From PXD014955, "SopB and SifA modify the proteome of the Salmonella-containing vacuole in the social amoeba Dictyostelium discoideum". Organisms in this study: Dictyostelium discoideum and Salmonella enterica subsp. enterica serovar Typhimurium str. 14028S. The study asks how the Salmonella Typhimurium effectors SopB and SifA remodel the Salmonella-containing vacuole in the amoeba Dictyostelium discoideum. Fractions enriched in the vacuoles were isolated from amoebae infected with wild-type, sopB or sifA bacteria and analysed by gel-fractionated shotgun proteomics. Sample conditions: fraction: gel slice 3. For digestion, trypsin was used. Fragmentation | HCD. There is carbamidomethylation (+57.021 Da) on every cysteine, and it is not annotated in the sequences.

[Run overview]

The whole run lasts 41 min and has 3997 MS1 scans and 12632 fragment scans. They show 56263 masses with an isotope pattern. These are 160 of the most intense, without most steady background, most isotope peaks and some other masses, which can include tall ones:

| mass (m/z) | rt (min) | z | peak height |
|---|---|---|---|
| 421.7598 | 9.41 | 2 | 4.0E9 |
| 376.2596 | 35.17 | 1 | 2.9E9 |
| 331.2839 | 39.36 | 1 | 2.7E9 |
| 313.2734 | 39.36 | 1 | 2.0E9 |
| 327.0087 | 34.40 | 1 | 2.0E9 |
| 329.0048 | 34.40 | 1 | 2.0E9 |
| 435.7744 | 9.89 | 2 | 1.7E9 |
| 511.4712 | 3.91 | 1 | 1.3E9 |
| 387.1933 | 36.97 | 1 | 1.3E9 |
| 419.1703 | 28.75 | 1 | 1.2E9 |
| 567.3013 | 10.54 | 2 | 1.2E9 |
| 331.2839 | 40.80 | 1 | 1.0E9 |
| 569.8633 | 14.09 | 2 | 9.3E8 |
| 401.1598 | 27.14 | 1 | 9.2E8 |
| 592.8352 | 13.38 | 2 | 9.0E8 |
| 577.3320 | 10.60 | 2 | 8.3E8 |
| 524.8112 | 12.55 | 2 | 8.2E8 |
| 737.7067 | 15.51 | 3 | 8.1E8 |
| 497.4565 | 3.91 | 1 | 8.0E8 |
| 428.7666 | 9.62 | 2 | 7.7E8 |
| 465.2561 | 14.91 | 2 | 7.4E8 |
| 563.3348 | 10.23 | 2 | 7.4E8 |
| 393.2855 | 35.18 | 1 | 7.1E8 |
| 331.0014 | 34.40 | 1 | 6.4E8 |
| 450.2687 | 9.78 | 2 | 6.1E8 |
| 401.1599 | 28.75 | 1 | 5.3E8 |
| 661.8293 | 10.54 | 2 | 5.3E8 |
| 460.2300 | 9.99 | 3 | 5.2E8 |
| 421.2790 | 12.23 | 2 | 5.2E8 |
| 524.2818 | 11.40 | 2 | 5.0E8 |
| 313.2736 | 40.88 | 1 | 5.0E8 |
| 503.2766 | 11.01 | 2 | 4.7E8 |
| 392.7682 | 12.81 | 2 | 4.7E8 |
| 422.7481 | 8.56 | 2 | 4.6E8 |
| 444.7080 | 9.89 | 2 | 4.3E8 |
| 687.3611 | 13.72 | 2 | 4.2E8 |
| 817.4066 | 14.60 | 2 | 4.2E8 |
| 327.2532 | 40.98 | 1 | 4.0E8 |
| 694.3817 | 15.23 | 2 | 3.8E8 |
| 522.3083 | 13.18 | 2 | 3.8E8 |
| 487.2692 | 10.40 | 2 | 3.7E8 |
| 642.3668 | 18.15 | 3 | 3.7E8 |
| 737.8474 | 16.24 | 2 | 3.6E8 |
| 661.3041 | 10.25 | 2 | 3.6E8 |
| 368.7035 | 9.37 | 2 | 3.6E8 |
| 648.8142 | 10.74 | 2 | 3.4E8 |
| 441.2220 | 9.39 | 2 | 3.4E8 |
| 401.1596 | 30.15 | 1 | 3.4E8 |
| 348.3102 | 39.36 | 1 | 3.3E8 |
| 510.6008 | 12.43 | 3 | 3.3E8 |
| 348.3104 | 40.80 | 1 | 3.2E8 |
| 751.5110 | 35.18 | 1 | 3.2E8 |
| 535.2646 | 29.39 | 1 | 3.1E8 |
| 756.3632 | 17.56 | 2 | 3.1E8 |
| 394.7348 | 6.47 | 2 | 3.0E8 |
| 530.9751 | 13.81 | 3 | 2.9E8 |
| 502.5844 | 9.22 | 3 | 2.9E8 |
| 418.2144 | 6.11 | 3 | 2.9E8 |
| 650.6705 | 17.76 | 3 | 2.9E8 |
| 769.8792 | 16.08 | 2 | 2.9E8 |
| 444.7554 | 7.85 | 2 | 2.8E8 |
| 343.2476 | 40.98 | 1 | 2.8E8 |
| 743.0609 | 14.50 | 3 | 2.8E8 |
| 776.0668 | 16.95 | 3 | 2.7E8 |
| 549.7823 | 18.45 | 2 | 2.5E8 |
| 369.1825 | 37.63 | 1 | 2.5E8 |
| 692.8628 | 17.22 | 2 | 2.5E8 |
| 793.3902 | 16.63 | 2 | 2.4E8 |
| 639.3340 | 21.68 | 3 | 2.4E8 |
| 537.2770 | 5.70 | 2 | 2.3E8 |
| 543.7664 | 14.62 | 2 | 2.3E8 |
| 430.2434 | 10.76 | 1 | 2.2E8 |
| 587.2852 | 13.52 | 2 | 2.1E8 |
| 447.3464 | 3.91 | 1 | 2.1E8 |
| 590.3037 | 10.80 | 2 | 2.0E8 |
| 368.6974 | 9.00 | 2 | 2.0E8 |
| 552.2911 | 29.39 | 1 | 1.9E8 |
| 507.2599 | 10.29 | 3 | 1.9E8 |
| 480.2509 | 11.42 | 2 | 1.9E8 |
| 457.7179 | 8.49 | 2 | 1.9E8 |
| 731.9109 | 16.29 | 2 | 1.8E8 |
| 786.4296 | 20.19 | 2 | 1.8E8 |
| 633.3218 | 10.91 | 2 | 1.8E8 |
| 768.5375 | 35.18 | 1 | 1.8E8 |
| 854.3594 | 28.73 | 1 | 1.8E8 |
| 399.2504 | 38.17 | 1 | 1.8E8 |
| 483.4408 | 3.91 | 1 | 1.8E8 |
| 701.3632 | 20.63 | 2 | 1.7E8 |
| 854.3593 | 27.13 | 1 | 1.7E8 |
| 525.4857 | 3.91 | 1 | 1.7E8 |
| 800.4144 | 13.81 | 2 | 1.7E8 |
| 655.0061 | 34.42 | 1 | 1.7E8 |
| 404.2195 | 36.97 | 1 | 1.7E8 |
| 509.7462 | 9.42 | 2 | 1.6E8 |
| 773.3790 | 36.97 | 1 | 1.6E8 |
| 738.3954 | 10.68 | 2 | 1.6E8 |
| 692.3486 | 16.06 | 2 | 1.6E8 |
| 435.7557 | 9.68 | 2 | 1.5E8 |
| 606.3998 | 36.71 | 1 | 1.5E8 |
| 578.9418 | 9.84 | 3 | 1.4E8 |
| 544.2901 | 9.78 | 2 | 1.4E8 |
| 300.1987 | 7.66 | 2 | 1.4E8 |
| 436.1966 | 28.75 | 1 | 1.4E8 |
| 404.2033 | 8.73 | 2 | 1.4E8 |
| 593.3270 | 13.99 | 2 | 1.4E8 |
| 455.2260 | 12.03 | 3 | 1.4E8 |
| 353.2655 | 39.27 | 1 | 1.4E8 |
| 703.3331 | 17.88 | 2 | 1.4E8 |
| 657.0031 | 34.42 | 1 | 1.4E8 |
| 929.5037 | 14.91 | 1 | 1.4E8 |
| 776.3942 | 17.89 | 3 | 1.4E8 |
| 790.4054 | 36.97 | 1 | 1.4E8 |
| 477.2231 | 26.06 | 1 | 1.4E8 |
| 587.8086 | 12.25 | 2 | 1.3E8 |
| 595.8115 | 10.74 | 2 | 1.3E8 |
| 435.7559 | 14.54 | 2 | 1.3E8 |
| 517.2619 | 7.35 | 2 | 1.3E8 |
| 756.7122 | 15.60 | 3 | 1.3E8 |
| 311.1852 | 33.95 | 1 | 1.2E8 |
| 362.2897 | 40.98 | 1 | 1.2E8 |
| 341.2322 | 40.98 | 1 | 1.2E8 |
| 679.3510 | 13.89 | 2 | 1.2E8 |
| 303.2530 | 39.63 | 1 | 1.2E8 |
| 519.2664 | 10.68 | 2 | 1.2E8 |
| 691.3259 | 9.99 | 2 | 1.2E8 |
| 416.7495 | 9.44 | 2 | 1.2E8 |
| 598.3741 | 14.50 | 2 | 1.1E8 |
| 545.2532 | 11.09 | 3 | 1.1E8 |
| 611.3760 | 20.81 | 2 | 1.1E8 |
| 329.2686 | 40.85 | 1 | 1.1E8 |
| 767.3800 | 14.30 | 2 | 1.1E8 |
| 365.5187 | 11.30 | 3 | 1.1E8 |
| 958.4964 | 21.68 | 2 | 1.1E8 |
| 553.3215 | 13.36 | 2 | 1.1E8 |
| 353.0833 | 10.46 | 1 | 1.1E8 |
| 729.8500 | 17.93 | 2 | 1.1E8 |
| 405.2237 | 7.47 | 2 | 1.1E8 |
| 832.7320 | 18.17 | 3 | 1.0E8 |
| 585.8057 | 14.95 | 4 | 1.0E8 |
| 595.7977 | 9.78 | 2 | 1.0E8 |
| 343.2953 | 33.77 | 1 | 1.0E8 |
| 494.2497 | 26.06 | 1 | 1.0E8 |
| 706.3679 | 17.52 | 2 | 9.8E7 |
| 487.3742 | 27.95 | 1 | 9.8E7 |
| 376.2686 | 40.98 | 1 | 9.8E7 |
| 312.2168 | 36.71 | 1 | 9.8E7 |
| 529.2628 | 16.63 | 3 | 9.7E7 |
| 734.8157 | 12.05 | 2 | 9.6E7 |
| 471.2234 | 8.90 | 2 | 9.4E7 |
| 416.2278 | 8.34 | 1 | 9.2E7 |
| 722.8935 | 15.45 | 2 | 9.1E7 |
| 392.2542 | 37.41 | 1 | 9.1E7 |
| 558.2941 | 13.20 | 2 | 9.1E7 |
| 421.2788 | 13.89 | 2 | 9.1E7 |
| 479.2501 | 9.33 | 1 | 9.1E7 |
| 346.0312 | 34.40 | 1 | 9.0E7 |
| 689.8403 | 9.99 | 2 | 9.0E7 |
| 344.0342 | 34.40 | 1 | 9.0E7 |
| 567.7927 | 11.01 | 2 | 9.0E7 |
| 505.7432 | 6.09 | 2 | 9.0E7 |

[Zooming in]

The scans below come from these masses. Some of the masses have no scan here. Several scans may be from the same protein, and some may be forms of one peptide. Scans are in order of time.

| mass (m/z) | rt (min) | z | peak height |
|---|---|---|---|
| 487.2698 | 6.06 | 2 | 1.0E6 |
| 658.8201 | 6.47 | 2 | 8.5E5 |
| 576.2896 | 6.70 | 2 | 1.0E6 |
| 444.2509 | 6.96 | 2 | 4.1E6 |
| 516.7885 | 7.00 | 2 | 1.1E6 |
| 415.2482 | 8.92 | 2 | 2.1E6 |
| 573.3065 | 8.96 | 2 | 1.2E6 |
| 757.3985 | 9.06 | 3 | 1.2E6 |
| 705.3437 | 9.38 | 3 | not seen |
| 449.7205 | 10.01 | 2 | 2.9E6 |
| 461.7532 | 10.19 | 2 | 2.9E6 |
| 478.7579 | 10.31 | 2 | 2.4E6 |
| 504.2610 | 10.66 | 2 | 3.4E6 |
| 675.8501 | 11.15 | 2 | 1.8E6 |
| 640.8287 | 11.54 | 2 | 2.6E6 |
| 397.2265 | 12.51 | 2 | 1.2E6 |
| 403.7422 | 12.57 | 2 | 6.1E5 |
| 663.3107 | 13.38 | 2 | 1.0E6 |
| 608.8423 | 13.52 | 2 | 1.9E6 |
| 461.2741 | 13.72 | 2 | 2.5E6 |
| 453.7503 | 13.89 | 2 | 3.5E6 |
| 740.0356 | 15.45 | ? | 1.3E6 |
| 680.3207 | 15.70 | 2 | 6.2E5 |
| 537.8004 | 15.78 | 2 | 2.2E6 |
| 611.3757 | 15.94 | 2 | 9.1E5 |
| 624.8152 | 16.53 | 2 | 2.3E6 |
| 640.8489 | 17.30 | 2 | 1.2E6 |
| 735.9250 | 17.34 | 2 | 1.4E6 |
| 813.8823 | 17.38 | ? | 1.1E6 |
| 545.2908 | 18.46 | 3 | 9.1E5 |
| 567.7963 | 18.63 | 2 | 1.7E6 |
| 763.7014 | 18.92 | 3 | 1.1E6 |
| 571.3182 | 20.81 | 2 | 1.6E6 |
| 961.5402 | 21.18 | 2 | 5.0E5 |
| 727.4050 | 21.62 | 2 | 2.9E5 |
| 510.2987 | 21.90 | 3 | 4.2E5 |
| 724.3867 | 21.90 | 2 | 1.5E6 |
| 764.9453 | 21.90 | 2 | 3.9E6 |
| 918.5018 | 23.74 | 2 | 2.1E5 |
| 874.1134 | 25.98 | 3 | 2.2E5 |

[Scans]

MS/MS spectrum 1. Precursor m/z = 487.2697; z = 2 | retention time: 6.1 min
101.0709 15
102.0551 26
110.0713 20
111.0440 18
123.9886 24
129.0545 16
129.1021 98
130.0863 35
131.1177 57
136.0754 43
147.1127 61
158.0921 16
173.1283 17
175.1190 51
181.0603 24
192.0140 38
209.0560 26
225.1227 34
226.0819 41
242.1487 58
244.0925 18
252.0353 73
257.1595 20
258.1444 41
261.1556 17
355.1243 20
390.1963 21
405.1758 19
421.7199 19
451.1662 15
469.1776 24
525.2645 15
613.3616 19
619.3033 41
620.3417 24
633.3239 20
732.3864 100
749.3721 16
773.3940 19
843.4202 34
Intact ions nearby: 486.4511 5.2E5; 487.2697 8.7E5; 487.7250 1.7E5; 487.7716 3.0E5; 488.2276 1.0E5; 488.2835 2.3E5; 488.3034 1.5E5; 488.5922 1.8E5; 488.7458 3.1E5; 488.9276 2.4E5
Hits:
1) LQLTQNEK - 99%
Protein: Formin-B (forB, Q54SP2)
Peaks accounted for: {"Q immonium": 101.0709, "E immonium": 102.0551, "y1-H2O": 129.1021, "y1-NH3": 130.0863, "y1": 147.1127, "b2-NH3": 225.1227, "b2": 242.1487, "y2-H2O": 258.1444, "y3": 390.1963, "y7-H2O++": 421.7199, "y5": 619.3033, "y6": 732.3864, "y7-NH3": 843.4202}

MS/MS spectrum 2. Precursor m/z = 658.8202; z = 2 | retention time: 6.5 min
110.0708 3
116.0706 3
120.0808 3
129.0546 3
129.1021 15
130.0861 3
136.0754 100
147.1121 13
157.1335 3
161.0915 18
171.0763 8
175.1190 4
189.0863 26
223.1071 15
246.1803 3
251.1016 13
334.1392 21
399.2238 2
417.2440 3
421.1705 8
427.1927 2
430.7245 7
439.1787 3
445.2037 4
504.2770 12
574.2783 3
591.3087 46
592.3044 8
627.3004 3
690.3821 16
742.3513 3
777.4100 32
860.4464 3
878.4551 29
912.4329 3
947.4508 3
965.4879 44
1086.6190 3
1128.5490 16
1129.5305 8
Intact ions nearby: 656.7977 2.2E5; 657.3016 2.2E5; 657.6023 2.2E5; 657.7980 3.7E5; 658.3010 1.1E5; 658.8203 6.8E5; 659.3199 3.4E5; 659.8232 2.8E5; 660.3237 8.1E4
Hits:
1) TSYSTSVSSGNVK - 99%
Protein: DOCK family protein (zizB, Q54CA8)
Peaks accounted for: {"y1-H2O": 129.1021, "y1-NH3": 130.0861, "Y immonium": 136.0754, "y1": 147.1121, "a2": 161.0915, "b2-H2O": 171.0763, "b2": 189.0863, "SY-CO internal": 223.1071, "y2": 246.1803, "SY internal": 251.1016, "b3-H2O": 334.1392, "y4": 417.2440, "b4-H2O": 421.1705, "y9-H2O++": 430.7245, "b4": 439.1787, "y5": 504.2770, "y6-NH3": 574.2783, "y6": 591.3087, "y7": 690.3821, "y8": 777.4100, "y9-H2O": 860.4464, "y9": 878.4551, "y10": 965.4879, "y11": 1128.5490}

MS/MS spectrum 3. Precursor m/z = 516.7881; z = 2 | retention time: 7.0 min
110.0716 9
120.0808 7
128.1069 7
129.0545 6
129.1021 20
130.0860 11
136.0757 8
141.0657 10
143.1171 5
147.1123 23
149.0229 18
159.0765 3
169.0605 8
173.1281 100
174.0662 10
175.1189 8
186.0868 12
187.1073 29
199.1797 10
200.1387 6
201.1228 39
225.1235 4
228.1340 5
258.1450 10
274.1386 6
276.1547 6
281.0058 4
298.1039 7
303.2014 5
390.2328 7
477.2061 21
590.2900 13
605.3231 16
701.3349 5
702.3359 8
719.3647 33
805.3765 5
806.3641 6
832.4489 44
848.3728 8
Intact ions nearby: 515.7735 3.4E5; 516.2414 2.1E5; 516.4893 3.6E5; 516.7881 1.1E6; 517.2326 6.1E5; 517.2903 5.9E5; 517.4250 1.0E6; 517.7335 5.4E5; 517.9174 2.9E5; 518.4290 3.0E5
Hits:
1) SILNSQSGVK - 95%
Protein: Formin-B (forB, Q54SP2)
Peaks accounted for: {"y1-H2O": 129.1021, "y1-NH3": 130.0860, "y1": 147.1123, "a2": 173.1281, "LN-CO internal": 200.1387, "b2": 201.1228, "LN internal": 228.1340, "y3": 303.2014, "y4": 390.2328, "y6": 605.3231, "y7-NH3": 702.3359, "y7": 719.3647, "y8": 832.4489}

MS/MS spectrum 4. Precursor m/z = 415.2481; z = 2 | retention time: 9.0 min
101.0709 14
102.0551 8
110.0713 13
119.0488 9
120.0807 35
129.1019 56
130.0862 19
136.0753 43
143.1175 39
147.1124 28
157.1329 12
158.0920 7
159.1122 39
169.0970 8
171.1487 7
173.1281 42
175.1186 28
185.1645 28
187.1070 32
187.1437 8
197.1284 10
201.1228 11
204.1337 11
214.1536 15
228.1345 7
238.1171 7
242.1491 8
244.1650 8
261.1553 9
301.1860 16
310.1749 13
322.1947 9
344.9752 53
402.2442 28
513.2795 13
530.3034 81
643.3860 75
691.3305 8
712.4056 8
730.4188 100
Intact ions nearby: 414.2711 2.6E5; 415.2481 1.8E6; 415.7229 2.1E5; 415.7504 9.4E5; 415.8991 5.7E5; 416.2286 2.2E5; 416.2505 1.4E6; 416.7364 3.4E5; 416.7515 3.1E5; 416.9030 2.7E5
Hits:
1) VSIQNLR - 90%
Protein: Formin-B (forB, Q54SP2)
Peaks accounted for: {"Q immonium": 101.0709, "y1-NH3": 158.0920, "a2": 159.1122, "b2-H2O": 169.0970, "SI-CO internal": 173.1281, "y1": 175.1186, "b2": 187.1070, "SI internal": 201.1228, "IQ-CO internal": 214.1536, "NL internal": 228.1345, "IQ internal": 242.1491, "y5++": 322.1947, "y3": 402.2442, "y4-NH3": 513.2795, "y4": 530.3034, "y5": 643.3860, "y6-H2O": 712.4056, "y6": 730.4188}

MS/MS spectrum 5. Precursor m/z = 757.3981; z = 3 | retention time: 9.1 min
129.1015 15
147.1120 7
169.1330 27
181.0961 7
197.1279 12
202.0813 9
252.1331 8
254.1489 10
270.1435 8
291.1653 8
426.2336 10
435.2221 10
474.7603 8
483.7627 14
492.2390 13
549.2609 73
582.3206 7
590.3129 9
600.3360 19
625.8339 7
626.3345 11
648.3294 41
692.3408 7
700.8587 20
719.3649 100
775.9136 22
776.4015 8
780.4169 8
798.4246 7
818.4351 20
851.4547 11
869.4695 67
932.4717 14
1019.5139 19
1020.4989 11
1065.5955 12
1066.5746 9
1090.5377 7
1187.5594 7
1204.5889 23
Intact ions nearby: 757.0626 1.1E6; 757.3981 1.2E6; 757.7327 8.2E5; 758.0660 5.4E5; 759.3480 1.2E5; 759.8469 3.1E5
Hits:
1) KPTATTPTAPVGGASNVAVGGGSGSK via the M+1 peak - 99%
Protein: Formin-B (forB, Q54SP2)
Peaks accounted for: {"y1-H2O": 129.1015, "y1": 147.1120, "PV-CO internal": 169.1330, "PV internal": 197.1279, "SN internal": 202.0813, "PTA-H2O internal": 252.1331, "PVG internal": 254.1489, "PTA internal": 270.1435, "y3": 291.1653, "b9-H2O++": 426.2336, "y5": 435.2221, "b10-H2O++": 474.7603, "b10++": 483.7627, "y6": 492.2390, "y7": 549.2609, "b6-H2O": 582.3206, "b13++": 590.3129, "b6": 600.3360, "b14++": 625.8339, "b14++ 13C": 626.3345, "y8": 648.3294, "y17-NH3++": 692.3408, "y17++": 700.8587, "y9": 719.3649, "b17++": 775.9136, "b8-H2O": 780.4169, "b8": 798.4246, "y10": 818.4351, "b9-H2O": 851.4547, "b9": 869.4695, "y11": 932.4717, "y12": 1019.5139, "b11": 1065.5955, "y13": 1090.5377, "y15-NH3": 1187.5594, "y15": 1204.5889}

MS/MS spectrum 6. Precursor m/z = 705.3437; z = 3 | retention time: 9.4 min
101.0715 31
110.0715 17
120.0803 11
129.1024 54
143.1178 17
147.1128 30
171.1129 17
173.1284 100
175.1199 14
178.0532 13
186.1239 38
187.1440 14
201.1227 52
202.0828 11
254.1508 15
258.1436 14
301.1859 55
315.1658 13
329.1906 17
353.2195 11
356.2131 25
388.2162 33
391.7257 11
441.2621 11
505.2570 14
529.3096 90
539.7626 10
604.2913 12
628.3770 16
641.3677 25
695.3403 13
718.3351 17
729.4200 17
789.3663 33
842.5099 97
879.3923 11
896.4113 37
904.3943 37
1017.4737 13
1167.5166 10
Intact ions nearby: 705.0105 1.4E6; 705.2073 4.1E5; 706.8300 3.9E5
Hits:
1) SIQTHQSNLSLDANTDSPGK via the M+1 peak - 99%
Protein: DOCK family protein (zizB, Q54CA8)
Peaks accounted for: {"Q immonium": 101.0715, "H immonium": 110.0715, "y1-H2O": 129.1024, "y1": 147.1128, "a2": 173.1284, "y2-H2O": 186.1239, "b2": 201.1227, "SN internal": 202.0828, "y3": 301.1859, "SNL internal": 315.1658, "y4": 388.2162, "b9++": 505.2570, "b10-H2O++": 539.7626, "y6": 604.2913, "b6": 695.3403, "y7": 718.3351, "y8": 789.3663, "b8-NH3": 879.3923, "b8": 896.4113, "y9": 904.3943, "y10": 1017.4737}

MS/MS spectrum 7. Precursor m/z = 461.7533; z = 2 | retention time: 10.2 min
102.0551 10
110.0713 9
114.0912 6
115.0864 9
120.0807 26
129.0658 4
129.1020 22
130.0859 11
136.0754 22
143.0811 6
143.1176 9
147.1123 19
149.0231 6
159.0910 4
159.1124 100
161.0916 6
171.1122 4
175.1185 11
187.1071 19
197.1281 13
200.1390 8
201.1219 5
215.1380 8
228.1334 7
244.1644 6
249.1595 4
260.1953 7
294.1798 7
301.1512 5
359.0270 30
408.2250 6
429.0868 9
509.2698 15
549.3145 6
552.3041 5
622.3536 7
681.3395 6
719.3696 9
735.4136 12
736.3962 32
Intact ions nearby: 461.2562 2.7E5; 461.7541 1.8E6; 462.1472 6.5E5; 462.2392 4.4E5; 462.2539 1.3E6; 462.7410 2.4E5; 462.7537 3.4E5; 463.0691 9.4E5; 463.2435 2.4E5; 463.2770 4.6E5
Hits:
1) SVNLTNFK - 99%
Protein: DOCK family protein (zizB, Q54CA8)
Peaks accounted for: {"F immonium": 120.0807, "y1-H2O": 129.1020, "y1-NH3": 130.0859, "y1": 147.1123, "a2": 159.1124, "b2": 187.1071, "LT-H2O internal": 197.1281, "NL-CO internal": 200.1390, "LT internal": 215.1380, "NL internal": 228.1334, "y2": 294.1798, "b3": 301.1512, "y3": 408.2250, "y4": 509.2698, "y5": 622.3536, "y6-NH3": 719.3696, "y6": 736.3962}

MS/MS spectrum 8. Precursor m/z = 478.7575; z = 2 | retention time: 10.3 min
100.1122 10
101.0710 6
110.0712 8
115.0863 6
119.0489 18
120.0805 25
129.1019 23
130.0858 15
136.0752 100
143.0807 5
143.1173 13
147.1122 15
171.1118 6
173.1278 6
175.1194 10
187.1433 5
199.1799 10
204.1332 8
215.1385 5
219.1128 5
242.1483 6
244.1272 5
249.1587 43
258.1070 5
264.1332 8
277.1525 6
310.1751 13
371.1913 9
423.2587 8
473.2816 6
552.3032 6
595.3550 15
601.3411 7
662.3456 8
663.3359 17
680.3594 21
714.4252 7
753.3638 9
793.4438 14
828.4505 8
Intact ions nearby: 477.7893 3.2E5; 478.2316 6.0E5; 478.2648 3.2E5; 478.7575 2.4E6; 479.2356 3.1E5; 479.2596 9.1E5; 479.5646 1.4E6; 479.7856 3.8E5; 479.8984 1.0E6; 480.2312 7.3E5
Hits:
1) YLQELYK - 98%
Protein: Large ribosomal subunit protein eL15 (rpl15-1, Q86K01)
Peaks accounted for: {"Q immonium": 101.0710, "y1-H2O": 129.1019, "y1-NH3": 130.0858, "Y immonium": 136.0752, "y1": 147.1122, "LQ internal": 242.1483, "a2": 249.1587, "QE internal": 258.1070, "b2": 277.1525, "y2": 310.1751, "LQE internal": 371.1913, "y3": 423.2587, "y4": 552.3032, "y5-H2O": 662.3456, "y5-NH3": 663.3359, "y5": 680.3594, "y6": 793.4438}

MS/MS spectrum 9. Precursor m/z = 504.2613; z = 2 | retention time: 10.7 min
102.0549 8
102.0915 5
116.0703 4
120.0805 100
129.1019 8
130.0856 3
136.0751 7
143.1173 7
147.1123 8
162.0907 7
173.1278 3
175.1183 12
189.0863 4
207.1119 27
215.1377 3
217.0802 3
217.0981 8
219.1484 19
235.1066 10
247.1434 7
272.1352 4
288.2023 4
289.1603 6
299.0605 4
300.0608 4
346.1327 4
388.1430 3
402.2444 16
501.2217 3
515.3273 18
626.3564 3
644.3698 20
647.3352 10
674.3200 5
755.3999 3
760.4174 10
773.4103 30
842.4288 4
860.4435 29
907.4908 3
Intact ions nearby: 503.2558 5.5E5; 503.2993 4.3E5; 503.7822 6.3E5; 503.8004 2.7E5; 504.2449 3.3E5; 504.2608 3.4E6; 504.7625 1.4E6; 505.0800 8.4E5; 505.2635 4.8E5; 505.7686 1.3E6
Hits:
1) FSEEILNR - 99%
Protein: DOCK family protein (zizB, Q54CA8)
Peaks accounted for: {"E immonium": 102.0549, "F immonium": 120.0805, "y1": 175.1183, "SE-CO internal": 189.0863, "a2": 207.1119, "SE internal": 217.0802, "b2-H2O": 217.0981, "b2": 235.1066, "y2-NH3": 272.1352, "y2": 289.1603, "y3": 402.2444, "y4": 515.3273, "y5-H2O": 626.3564, "y5": 644.3698, "y6-H2O": 755.3999, "y6": 773.4103, "y7-H2O": 842.4288, "y7": 860.4435}

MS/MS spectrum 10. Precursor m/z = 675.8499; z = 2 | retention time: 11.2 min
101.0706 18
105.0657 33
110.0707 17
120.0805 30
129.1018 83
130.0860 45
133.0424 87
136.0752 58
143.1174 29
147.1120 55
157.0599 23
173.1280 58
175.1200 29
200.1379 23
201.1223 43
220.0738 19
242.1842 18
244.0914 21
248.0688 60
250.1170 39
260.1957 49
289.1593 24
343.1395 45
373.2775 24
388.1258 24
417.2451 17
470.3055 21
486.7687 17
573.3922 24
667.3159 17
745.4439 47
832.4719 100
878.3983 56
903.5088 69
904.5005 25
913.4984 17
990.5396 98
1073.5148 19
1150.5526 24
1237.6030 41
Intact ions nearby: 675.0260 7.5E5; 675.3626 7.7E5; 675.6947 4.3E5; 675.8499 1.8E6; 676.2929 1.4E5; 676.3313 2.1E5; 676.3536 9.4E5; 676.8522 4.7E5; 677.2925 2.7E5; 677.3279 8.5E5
Hits:
1) ISCSASGDSLILK - 99%
Protein: DOCK family protein (zizB, Q54CA8)
Peaks accounted for: {"y1-H2O": 129.1018, "y1-NH3": 130.0860, "C(cam) immonium": 133.0424, "y1": 147.1120, "a2": 173.1280, "b2": 201.1223, "SC-CO internal": 220.0738, "y2-H2O": 242.1842, "SC internal": 248.0688, "y2": 260.1957, "b3-H2O": 343.1395, "y3": 373.2775, "y10-H2O++": 486.7687, "y5": 573.3922, "y7": 745.4439, "y8": 832.4719, "y9": 903.5088, "y10": 990.5396, "y12": 1237.6030}

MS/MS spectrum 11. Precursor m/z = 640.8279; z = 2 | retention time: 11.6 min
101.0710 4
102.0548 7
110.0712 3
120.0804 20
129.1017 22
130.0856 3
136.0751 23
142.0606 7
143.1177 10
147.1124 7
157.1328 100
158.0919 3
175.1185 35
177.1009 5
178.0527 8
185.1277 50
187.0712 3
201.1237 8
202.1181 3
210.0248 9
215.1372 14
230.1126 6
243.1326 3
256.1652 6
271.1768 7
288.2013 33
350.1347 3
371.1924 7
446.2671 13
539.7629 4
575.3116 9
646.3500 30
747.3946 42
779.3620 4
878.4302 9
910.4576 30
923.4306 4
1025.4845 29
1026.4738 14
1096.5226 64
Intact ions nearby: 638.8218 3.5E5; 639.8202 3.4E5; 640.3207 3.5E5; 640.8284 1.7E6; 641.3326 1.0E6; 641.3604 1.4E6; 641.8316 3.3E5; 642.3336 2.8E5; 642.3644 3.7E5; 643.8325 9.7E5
Hits:
1) AIADYTAESALR - 99%
Protein: Neurofibromin-A (nfaA, Q55AR6)
Peaks accounted for: {"E immonium": 102.0548, "Y immonium": 136.0751, "a2": 157.1328, "y1-NH3": 158.0919, "y1": 175.1185, "b2": 185.1277, "AD internal": 187.0712, "b3": 256.1652, "y2-NH3": 271.1768, "y2": 288.2013, "ADY internal": 350.1347, "b4": 371.1924, "y4": 446.2671, "y10-H2O++": 539.7629, "y5": 575.3116, "y6": 646.3500, "y7": 747.3946, "y8": 910.4576, "y9": 1025.4845, "y10": 1096.5226}

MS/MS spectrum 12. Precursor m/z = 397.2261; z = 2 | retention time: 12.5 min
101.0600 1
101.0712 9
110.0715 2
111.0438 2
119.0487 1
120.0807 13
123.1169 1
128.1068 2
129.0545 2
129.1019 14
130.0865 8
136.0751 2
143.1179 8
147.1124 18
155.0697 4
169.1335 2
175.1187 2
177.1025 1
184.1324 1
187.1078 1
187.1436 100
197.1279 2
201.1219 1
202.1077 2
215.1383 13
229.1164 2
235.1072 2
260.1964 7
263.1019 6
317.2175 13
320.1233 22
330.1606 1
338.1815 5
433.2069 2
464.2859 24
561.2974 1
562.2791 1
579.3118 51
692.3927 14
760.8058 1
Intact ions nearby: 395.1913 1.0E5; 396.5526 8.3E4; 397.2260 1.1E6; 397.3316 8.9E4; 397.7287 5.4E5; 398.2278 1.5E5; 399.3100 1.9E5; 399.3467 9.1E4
Hits:
1) TLDFGLK - 99%
Protein: DOCK family protein (zizB, Q54CA8)
Peaks accounted for: {"F immonium": 120.0807, "y1-H2O": 129.1019, "y1-NH3": 130.0865, "y1": 147.1124, "a2": 187.1436, "b2-H2O": 197.1279, "LD-CO internal": 201.1219, "b2": 215.1383, "LD internal": 229.1164, "DF-CO internal": 235.1072, "y2": 260.1964, "DF internal": 263.1019, "y3": 317.2175, "DFG internal": 320.1233, "LDFG internal": 433.2069, "y4": 464.2859, "y5-H2O": 561.2974, "y5": 579.3118, "y6": 692.3927}

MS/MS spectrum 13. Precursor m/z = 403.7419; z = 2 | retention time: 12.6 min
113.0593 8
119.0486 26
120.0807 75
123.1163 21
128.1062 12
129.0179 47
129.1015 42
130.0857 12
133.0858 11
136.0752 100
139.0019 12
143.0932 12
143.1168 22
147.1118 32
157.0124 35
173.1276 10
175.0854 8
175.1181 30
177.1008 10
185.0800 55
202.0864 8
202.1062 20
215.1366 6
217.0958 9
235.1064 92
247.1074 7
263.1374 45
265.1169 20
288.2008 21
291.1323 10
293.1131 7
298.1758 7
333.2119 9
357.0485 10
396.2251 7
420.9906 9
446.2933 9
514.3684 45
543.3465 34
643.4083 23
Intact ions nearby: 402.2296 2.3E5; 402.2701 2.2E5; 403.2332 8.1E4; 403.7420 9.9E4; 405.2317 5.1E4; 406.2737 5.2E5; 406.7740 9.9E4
Hits: unknown

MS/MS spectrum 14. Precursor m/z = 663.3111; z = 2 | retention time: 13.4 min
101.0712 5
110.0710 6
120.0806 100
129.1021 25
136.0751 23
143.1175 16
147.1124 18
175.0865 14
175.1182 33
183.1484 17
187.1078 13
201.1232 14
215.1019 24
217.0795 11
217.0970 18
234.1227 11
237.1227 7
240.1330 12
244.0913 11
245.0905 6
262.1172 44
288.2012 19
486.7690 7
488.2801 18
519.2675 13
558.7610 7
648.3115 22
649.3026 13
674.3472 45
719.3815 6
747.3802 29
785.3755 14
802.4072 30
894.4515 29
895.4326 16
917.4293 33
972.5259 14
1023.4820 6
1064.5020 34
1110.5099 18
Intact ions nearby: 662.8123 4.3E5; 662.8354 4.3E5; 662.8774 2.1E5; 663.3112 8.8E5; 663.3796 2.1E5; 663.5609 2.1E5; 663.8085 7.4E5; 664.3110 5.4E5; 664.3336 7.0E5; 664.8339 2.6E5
Hits:
1) FNFDQGEAEIR - 99%
Protein: DOCK family protein (zizB, Q54CA8)
Peaks accounted for: {"Q immonium": 101.0712, "F immonium": 120.0806, "y1": 175.1182, "a2": 234.1227, "DQ internal": 244.0913, "b2-NH3": 245.0905, "b2": 262.1172, "y2": 288.2012, "y4": 488.2801, "y6": 674.3472, "y7-NH3": 785.3755, "y7": 802.4072, "y8": 917.4293, "y9": 1064.5020}

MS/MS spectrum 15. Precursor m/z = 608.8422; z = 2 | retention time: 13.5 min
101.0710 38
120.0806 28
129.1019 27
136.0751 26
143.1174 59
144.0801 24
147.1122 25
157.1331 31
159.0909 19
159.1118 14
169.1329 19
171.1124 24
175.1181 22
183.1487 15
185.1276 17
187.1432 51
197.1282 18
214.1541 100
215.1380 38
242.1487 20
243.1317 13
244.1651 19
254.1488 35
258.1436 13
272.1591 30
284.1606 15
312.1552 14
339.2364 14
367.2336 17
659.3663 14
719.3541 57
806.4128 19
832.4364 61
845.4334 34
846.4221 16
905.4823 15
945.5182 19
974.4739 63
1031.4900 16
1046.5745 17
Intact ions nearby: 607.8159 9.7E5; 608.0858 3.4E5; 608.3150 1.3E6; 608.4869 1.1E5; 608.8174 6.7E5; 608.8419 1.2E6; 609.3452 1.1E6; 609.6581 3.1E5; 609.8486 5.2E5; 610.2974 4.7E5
Hits:
1) GLTLLTNEVEK - 99%
Protein: Formin-B (forB, Q54SP2)
Peaks accounted for: {"y1-H2O": 129.1019, "a2": 143.1174, "y1": 147.1122, "b2": 171.1124, "a3": 244.1651, "b3-H2O": 254.1488, "y2-H2O": 258.1436, "b3": 272.1591, "b4-H2O": 367.2336, "y6": 719.3541, "y7": 832.4364, "y8": 945.5182, "y9": 1046.5745}

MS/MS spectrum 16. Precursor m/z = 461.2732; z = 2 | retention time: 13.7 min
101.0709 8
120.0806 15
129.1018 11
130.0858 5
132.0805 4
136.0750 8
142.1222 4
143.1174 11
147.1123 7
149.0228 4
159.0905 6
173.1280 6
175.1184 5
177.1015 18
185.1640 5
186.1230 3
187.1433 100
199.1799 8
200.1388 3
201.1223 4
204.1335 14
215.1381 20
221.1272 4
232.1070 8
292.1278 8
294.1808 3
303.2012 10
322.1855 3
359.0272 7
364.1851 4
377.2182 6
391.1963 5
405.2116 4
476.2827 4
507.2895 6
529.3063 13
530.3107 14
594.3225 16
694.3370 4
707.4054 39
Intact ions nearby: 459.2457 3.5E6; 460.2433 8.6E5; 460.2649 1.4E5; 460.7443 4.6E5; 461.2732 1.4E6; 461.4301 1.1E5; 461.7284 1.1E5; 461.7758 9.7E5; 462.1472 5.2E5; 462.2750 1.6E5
Hits:
1) TILSGFVGK - 99%
Protein: Formin-B (forB, Q54SP2)
Peaks accounted for: {"F immonium": 120.0806, "y1-H2O": 129.1018, "y1-NH3": 130.0858, "y1": 147.1123, "LS-CO internal": 173.1280, "y2-H2O": 186.1230, "a2": 187.1433, "LS internal": 201.1223, "y2": 204.1335, "b2": 215.1381, "SGF internal": 292.1278, "y3": 303.2012, "SGFV internal": 391.1963, "LSGF internal": 405.2116, "y5": 507.2895, "y6": 594.3225, "y7": 707.4054}

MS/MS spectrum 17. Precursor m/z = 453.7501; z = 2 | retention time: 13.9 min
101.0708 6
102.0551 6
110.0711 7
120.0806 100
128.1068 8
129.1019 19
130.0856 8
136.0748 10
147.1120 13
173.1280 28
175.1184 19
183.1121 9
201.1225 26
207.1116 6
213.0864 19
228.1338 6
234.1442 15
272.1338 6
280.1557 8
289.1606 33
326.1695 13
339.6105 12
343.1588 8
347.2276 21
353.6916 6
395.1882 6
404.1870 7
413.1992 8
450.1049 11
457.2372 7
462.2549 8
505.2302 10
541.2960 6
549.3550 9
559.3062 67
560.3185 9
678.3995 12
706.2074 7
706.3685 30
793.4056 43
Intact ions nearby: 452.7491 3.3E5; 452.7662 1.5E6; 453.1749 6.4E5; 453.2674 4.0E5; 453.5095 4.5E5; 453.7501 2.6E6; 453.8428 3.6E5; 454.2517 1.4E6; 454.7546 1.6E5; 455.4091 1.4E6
Hits:
1) ISFPDLSK - 99%
Protein: Formin-B (forB, Q54SP2)
Peaks accounted for: {"F immonium": 120.0806, "y1-H2O": 129.1019, "y1-NH3": 130.0856, "y1": 147.1120, "a2": 173.1280, "b2-H2O": 183.1121, "b2": 201.1225, "PD internal": 213.0864, "y2": 234.1442, "y5++": 280.1557, "PDL internal": 326.1695, "y3": 347.2276, "y6++": 353.6916, "PDLS internal": 413.1992, "y4": 462.2549, "y5-H2O": 541.2960, "y5": 559.3062, "y6": 706.3685, "y7": 793.4056}

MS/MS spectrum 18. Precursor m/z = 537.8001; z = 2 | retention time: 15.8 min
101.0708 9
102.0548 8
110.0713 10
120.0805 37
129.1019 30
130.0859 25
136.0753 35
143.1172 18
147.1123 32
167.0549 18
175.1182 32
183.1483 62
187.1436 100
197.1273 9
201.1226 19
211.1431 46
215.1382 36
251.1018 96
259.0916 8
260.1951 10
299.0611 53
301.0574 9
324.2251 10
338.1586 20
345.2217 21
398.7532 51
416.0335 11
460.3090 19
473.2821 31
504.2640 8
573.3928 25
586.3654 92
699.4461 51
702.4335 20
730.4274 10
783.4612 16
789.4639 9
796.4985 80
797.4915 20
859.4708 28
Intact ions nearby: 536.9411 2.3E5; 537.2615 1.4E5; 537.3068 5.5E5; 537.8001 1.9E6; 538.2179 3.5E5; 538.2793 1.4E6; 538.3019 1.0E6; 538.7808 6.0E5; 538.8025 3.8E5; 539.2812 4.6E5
Hits:
1) DYPLIQIGR - 99%
Protein: Catalase-A (catA, O77229)
Peaks accounted for: {"Q immonium": 101.0708, "Y immonium": 136.0753, "y1": 175.1182, "a2": 251.1018, "PLI internal": 324.2251, "y3": 345.2217, "y7++": 398.7532, "y4": 473.2821, "y5": 586.3654, "y6": 699.4461, "y7": 796.4985}

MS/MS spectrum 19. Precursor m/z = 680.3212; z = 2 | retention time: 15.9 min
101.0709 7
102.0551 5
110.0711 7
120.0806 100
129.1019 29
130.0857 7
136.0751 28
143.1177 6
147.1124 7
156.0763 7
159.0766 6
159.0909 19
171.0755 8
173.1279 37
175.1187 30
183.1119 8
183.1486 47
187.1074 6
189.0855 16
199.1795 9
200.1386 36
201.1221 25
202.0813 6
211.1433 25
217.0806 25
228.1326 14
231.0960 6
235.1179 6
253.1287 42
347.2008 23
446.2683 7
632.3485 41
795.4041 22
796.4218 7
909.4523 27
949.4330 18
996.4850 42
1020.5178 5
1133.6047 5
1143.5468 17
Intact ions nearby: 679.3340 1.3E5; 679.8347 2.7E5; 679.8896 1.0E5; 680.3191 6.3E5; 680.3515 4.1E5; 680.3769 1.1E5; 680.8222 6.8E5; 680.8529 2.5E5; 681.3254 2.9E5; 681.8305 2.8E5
Hits:
1) TDFSNYWVTAR - 99%
Protein: Uncharacterized protein (DDB_G0291798, Q54E54)
Peaks accounted for: {"F immonium": 120.0806, "Y immonium": 136.0751, "W immonium": 159.0909, "VT-CO internal": 173.1279, "y1": 175.1187, "VT-H2O internal": 183.1119, "a2": 189.0855, "VT internal": 201.1221, "SN internal": 202.0813, "b2": 217.0806, "y3": 347.2008, "y4": 446.2683, "y5": 632.3485, "y6": 795.4041, "y7": 909.4523, "y8": 996.4850, "y9": 1143.5468}

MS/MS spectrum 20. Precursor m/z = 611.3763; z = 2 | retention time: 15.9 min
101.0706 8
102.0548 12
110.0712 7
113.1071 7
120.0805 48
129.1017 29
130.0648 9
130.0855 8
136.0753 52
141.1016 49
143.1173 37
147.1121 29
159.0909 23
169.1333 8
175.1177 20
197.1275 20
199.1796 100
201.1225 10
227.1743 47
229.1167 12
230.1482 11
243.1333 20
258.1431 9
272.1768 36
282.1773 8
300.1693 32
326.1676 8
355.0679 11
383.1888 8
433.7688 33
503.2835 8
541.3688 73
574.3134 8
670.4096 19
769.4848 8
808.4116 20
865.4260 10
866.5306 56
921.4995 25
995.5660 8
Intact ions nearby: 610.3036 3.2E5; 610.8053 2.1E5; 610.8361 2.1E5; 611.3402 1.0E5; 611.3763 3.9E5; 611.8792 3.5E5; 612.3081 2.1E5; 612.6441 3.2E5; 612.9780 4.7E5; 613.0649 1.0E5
Hits:
1) LLEPVEPALLK - 99%
Protein: Probable serine/threonine-protein kinase mkcB (mkcB, Q9NGW9)
Peaks accounted for: {"E immonium": 102.0548, "y1-H2O": 129.1017, "y1-NH3": 130.0855, "y1": 147.1121, "PV-CO internal": 169.1333, "PV internal": 197.1275, "a2": 199.1796, "VE-CO internal": 201.1225, "b2": 227.1743, "VE internal": 229.1167, "LE internal": 243.1333, "PAL internal": 282.1773, "EPV internal": 326.1676, "y8++": 433.7688, "y5": 541.3688, "y6": 670.4096, "y7": 769.4848, "y8": 866.5306, "y9": 995.5660}

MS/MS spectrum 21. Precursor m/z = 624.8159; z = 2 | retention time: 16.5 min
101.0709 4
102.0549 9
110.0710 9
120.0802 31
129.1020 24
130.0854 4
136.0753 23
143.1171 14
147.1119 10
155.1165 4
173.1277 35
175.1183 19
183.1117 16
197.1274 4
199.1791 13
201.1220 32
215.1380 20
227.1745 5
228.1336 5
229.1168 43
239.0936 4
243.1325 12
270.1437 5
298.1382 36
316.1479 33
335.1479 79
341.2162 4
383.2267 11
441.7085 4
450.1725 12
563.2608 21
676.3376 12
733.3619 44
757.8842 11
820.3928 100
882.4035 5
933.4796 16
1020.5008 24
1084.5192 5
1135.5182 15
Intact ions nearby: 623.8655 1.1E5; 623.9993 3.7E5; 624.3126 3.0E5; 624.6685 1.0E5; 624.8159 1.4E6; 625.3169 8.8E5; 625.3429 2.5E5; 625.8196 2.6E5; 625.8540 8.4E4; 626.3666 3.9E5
Hits:
1) LDSLSGLLDCR - 99%
Protein: Formin-B (forB, Q54SP2)
Peaks accounted for: {"y1": 175.1183, "LL-CO internal": 199.1791, "a2": 201.1220, "LL internal": 227.1745, "b2": 229.1168, "b3-H2O": 298.1382, "b3": 316.1479, "y2": 335.1479, "y3": 450.1725, "y4": 563.2608, "y5": 676.3376, "y6": 733.3619, "y7": 820.3928, "y8": 933.4796, "y9": 1020.5008, "y10": 1135.5182}

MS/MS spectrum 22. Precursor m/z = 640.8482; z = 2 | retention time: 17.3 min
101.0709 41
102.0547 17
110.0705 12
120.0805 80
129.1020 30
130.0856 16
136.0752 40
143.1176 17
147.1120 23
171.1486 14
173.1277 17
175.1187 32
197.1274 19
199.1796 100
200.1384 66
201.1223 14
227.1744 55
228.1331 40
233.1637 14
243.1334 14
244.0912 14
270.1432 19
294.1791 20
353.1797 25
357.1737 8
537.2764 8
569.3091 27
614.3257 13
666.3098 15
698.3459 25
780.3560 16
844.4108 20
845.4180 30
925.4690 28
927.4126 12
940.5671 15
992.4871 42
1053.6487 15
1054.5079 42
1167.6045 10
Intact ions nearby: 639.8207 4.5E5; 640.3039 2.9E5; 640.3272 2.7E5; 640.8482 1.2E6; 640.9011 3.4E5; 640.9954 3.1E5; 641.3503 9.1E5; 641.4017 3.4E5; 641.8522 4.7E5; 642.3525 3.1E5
Hits:
1) ILENIEFQFK - 99%
Protein: DOCK family protein (zizB, Q54CA8)
Peaks accounted for: {"Q immonium": 101.0709, "E immonium": 102.0547, "F immonium": 120.0805, "y1-H2O": 129.1020, "y1-NH3": 130.0856, "y1": 147.1120, "a2": 199.1796, "NI-CO internal": 200.1384, "b2": 227.1744, "NI internal": 228.1331, "LE internal": 243.1334, "EN internal": 244.0912, "y2": 294.1791, "LEN internal": 357.1737, "y4": 569.3091, "y5": 698.3459, "y7": 925.4690, "y8": 1054.5079, "y9": 1167.6045}

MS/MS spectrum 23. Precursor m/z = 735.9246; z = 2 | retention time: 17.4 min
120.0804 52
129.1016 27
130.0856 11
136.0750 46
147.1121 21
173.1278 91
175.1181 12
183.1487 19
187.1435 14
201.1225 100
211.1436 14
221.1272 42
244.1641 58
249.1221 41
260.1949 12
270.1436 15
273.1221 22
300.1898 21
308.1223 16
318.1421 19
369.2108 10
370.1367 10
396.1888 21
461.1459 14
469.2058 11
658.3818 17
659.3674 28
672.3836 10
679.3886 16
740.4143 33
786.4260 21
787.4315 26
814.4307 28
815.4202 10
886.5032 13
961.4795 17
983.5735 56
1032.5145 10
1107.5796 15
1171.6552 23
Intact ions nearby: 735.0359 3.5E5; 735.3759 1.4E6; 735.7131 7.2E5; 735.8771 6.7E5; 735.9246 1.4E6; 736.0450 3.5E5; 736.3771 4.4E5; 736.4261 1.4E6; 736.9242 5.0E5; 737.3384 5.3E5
Hits:
1) SIVSTPTISILDPK - 99%
Protein: Formin-B (forB, Q54SP2)
Peaks accounted for: {"y1-H2O": 129.1016, "y1-NH3": 130.0856, "y1": 147.1121, "a2": 173.1278, "b2": 201.1225, "y2": 244.1641, "b3": 300.1898, "b4-H2O": 369.2108, "y6": 672.3836, "y9": 983.5735, "y11": 1171.6552}

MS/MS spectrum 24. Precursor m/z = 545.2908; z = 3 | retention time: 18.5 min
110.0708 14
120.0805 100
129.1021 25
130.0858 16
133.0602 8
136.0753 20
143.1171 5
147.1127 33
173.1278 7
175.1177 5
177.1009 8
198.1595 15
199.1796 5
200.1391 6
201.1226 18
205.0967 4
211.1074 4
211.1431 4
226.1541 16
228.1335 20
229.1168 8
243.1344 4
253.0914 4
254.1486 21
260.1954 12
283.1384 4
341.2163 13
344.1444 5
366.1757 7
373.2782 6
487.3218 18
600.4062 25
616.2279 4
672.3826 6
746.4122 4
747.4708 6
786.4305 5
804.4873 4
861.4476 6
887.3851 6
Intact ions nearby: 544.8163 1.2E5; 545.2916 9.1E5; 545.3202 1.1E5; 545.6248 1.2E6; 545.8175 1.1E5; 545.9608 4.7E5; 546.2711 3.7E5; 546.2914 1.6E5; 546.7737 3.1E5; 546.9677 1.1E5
Hits:
1) LDHFTDTGFINLLK - 99%
Protein: DOCK family protein (zizB, Q54CA8)
Peaks accounted for: {"H immonium": 110.0708, "F immonium": 120.0805, "y1-H2O": 129.1021, "y1-NH3": 130.0858, "y1": 147.1127, "GF-CO internal": 177.1009, "IN-CO internal": 200.1391, "a2": 201.1226, "GF internal": 205.0967, "b2-H2O": 211.1074, "IN internal": 228.1335, "b2": 229.1168, "DH internal": 253.0914, "y2": 260.1954, "INL internal": 341.2163, "b3": 366.1757, "y3": 373.2782, "y4": 487.3218, "y5": 600.4062, "y6": 747.4708, "y7": 804.4873, "b8": 887.3851}

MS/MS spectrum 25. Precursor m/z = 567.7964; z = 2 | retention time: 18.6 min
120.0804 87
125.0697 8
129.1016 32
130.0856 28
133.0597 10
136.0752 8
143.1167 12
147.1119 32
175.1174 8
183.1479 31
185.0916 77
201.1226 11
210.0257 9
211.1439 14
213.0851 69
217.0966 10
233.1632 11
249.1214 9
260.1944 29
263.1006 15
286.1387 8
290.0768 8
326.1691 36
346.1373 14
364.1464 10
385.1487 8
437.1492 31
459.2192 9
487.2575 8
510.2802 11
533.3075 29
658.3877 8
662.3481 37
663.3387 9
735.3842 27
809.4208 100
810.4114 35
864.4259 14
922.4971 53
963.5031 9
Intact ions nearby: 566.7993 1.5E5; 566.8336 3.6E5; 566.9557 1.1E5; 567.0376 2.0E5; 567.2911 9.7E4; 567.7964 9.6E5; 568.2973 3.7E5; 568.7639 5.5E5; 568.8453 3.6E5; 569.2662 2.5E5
Hits:
1) DPLFECILK - 99%
Protein: DOCK family protein (zizB, Q54CA8)
Peaks accounted for: {"F immonium": 120.0804, "y1-H2O": 129.1016, "y1-NH3": 130.0856, "y1": 147.1119, "PL-CO internal": 183.1479, "a2": 185.0916, "PL internal": 211.1439, "b2": 213.0851, "y2": 260.1944, "EC internal": 290.0768, "b3": 326.1691, "FEC internal": 437.1492, "y8++": 510.2802, "y4": 533.3075, "y5": 662.3481, "y6": 809.4208, "y7": 922.4971}

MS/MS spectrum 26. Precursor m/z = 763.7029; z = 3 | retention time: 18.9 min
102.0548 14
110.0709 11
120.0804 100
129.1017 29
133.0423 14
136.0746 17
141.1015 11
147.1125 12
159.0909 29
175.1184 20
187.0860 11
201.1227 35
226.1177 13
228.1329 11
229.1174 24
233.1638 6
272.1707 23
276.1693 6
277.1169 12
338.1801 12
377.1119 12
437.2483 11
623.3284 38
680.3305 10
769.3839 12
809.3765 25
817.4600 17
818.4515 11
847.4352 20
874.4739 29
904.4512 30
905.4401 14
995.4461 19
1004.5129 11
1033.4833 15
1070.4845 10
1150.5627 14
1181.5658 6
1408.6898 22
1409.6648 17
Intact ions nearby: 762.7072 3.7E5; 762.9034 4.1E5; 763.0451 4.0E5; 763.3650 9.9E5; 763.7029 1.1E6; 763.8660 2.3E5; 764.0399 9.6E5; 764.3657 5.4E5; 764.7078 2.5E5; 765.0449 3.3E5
Hits:
1) VECTDFKPQIGNFEPFFGR via the M+1 peak - 80%
Protein: DOCK family protein (zizB, Q54CA8), if the peptide is right
Peaks accounted for: {"E immonium": 102.0548, "F immonium": 120.0804, "C(cam) immonium": 133.0423, "y1": 175.1184, "a2": 201.1227, "b2": 229.1174, "CTD internal": 377.1119, "y5": 623.3284, "y12": 1408.6898}

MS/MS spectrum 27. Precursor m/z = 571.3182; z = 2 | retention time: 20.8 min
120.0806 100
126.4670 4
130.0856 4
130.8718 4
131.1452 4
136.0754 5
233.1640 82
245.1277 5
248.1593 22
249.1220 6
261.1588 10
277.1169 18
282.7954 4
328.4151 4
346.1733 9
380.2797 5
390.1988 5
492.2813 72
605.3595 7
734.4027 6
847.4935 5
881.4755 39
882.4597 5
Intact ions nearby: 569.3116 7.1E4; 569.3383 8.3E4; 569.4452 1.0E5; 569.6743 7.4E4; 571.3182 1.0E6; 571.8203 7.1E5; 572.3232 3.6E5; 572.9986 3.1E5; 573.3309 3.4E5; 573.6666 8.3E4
Hits:
1) FIFEIPFTK - 99%
Protein: DOCK family protein (zizB, Q54CA8)
Peaks accounted for: {"F immonium": 120.0806, "y1-NH3": 130.0856, "a2": 233.1640, "PF internal": 245.1277, "y2": 248.1593, "FT internal": 249.1220, "b2": 261.1588, "FE internal": 277.1169, "PFT internal": 346.1733, "IFE internal": 390.1988, "y4": 492.2813, "y5": 605.3595, "y6": 734.4027, "y7": 881.4755}

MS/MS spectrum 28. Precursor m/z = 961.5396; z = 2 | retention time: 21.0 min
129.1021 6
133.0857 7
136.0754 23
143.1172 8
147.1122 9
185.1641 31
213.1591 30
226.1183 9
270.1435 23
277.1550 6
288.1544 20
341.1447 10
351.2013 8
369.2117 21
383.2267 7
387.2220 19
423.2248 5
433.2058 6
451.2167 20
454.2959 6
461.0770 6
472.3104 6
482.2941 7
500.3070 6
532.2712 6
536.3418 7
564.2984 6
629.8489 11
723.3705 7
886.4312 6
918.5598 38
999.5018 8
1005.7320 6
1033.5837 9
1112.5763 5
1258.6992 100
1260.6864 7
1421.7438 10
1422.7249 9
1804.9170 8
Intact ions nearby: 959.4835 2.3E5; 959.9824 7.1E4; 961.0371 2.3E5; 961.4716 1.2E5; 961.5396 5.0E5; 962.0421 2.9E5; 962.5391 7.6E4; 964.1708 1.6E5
Hits:
1) VISSLYPQDPTLAYLLK via the M+1 peak - 99%
Protein: DOCK family protein (zizB, Q54CA8)
Peaks accounted for: {"y1-H2O": 129.1021, "Y immonium": 136.0754, "y1": 147.1122, "a2": 185.1641, "b2": 213.1591, "PQ internal": 226.1183, "ISS-H2O internal": 270.1435, "LY internal": 277.1550, "ISS internal": 288.1544, "PQD internal": 341.1447, "b4-H2O": 369.2117, "PTLA internal": 383.2267, "b4": 387.2220, "SSLY internal": 451.2167, "a5": 472.3104, "b5-H2O": 482.2941, "b5": 500.3070, "y4": 536.3418, "y11++": 629.8489, "y8": 918.5598, "y9": 1033.5837, "y11": 1258.6992}

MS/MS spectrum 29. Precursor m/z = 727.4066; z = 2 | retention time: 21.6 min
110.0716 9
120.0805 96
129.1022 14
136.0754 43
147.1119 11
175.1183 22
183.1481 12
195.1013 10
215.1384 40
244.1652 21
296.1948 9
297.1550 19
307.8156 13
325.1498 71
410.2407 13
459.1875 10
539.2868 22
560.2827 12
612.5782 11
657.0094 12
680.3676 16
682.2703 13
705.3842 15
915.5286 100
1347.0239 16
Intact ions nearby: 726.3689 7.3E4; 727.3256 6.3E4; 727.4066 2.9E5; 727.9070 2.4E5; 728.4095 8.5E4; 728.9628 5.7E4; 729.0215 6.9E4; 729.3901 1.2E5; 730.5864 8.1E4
Hits:
1) (-17.03)-QNVITPIISNFPK - 75%
Protein: Ras GTPase activation domain-containing protein (DDB_G0274211, Q8SSU4), if the peptide is right
Peaks accounted for: {"F immonium": 120.0805, "y1-H2O": 129.1022, "y1": 147.1119, "IT internal": 215.1384, "y2": 244.1652, "a3": 297.1550, "b3": 325.1498, "b5": 539.2868, "y6": 705.3842, "y8": 915.5286}

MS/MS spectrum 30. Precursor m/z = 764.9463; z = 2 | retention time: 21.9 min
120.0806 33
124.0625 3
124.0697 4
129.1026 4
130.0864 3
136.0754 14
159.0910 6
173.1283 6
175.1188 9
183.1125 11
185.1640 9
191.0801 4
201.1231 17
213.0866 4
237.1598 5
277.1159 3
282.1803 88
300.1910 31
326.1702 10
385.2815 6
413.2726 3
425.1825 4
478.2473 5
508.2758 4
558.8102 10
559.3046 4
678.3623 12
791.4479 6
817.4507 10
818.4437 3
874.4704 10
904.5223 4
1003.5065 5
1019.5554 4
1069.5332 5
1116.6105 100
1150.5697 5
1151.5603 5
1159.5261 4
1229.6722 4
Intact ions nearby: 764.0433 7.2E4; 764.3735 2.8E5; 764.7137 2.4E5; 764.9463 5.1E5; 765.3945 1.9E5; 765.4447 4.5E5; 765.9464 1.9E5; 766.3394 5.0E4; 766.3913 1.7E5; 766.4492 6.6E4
Hits:
1) ISVIPDLLSLTTEK - 99%
Protein: DOCK family protein (zizB, Q54CA8)
Peaks accounted for: {"y1-H2O": 129.1026, "y1-NH3": 130.0864, "a2": 173.1283, "b2-H2O": 183.1125, "b2": 201.1231, "PD internal": 213.0866, "b3-H2O": 282.1803, "b3": 300.1910, "IPD internal": 326.1702, "a4": 385.2815, "b4": 413.2726, "y4": 478.2473, "y10++": 558.8102, "y6": 678.3623, "y7": 791.4479, "y8": 904.5223, "y9": 1019.5554, "y10": 1116.6105}

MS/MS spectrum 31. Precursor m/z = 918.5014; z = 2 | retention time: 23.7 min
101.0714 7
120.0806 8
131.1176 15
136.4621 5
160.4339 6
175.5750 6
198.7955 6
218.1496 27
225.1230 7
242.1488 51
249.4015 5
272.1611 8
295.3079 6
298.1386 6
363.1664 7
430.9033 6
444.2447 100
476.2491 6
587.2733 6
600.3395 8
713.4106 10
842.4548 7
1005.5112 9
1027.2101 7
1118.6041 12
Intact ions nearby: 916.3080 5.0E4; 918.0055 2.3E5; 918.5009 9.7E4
Hits:
1) IQFSQLLYELGVPEAK via the M+1 peak - 99%
Protein: Formin-B (forB, Q54SP2)
Peaks accounted for: {"Q immonium": 101.0714, "F immonium": 120.0806, "y2": 218.1496, "b2-NH3": 225.1230, "b2": 242.1488, "PEA internal": 298.1386, "QFS internal": 363.1664, "y4": 444.2447, "b4": 476.2491, "b5-NH3": 587.2733, "y6": 600.3395, "y7": 713.4106, "y8": 842.4548, "y9": 1005.5112, "y10": 1118.6041}

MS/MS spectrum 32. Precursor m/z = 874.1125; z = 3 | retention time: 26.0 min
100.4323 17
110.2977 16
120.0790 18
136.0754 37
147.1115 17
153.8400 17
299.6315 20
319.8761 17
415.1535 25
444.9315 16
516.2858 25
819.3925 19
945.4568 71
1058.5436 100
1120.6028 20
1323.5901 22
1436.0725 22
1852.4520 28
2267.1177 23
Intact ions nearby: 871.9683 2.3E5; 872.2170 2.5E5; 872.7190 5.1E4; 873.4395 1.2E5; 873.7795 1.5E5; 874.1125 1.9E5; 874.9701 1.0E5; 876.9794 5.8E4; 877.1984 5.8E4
Hits:
1) DAYQELVLLCNQIISENVVNQR via the M+2 peak - 55%
Protein: DOCK family protein (zizB, Q54CA8), if the peptide is right
Peaks accounted for: {"Y immonium": 136.0754, "y4": 516.2858, "b7": 819.3925, "y8": 945.4568, "y9": 1058.5436}

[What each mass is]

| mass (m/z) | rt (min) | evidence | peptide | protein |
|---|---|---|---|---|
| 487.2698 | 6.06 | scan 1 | LQLTQNEK | forB |
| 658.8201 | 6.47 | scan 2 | TSYSTSVSSGNVK | zizB |
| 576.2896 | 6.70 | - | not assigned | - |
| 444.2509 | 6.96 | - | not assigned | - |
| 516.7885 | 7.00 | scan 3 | SILNSQSGVK | forB |
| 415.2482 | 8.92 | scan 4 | VSIQNLR | forB |
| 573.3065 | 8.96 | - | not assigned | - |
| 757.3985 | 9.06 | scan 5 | KPTATTPTAPVGGASNVAVGGGSGSK via the M+1 peak | forB |
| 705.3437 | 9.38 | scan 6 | SIQTHQSNLSLDANTDSPGK via the M+1 peak | zizB |
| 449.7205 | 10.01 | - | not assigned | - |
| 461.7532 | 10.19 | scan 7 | SVNLTNFK | zizB |
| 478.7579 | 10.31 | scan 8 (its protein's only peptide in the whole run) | YLQELYK | rpl15-1 (rests on one peptide) |
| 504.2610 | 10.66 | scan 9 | FSEEILNR | zizB |
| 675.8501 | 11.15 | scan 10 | ISCSASGDSLILK | zizB |
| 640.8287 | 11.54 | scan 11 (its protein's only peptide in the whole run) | AIADYTAESALR | nfaA (rests on one peptide) |
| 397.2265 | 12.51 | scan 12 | TLDFGLK | zizB |
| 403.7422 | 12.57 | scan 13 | not assigned | - |
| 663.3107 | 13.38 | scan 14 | FNFDQGEAEIR | zizB |
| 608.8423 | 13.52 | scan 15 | GLTLLTNEVEK | forB |
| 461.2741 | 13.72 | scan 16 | TILSGFVGK | forB |
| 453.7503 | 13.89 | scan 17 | ISFPDLSK | forB |
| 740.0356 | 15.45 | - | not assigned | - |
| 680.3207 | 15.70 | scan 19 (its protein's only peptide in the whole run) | TDFSNYWVTAR | Uncharacterized protein (Q54E54) (rests on one peptide) |
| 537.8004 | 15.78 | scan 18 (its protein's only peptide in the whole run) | DYPLIQIGR | catA (rests on one peptide) |
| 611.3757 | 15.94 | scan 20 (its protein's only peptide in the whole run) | LLEPVEPALLK | mkcB (rests on one peptide) |
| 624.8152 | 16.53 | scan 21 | LDSLSGLLDCR | forB |
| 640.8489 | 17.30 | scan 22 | ILENIEFQFK | zizB |
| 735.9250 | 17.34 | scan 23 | SIVSTPTISILDPK | forB |
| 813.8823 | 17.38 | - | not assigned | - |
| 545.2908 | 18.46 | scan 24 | LDHFTDTGFINLLK | zizB |
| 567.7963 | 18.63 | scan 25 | DPLFECILK | zizB |
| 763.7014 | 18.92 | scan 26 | VECTDFKPQIGNFEPFFGR via the M+1 peak (uncertain) | zizB, if the peptide is right |
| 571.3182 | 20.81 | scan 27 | FIFEIPFTK | zizB |
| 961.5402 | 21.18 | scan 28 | VISSLYPQDPTLAYLLK via the M+1 peak | zizB |
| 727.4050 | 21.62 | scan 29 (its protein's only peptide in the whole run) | (-17.03)-QNVITPIISNFPK (uncertain) | Ras GTPase activation domain-containing protein (Q8SSU4), if the peptide is right (rests on one peptide) |
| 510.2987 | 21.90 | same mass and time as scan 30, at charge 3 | ISVIPDLLSLTTEK | zizB |
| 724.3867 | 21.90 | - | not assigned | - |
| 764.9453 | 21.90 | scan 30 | ISVIPDLLSLTTEK | zizB |
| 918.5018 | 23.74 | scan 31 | IQFSQLLYELGVPEAK via the M+1 peak | forB |
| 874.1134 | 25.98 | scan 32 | DAYQELVLLCNQIISENVVNQR via the M+2 peak (uncertain) | zizB, if the peptide is right |

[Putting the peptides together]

- Scans 1, 3, 4, 5, 15, 16, 17, 21, 23 and 31: 10 peptides of Formin-B (forB, Q54SP2). These scans cover residues 48-63, 177-186, 472-479, 663-702, 716-723, 846-856, 896-902, 911-921 and 928-936 of its 1126 residues.
- Scans 2, 6, 7, 9, 10, 12, 14, 22, 24, 25, 27, 28 and 30: 13 peptides of DOCK family protein (zizB, Q54CA8). These scans cover residues 121-134, 264-273, 430-440, 470-478, 537-549, 647-654, 816-832, 1044-1051, 1300-1319, 1624-1636, 1793-1806, 1968-1976 and 2100-2106 of its 2147 residues. Scans 26 and 32 may belong here too.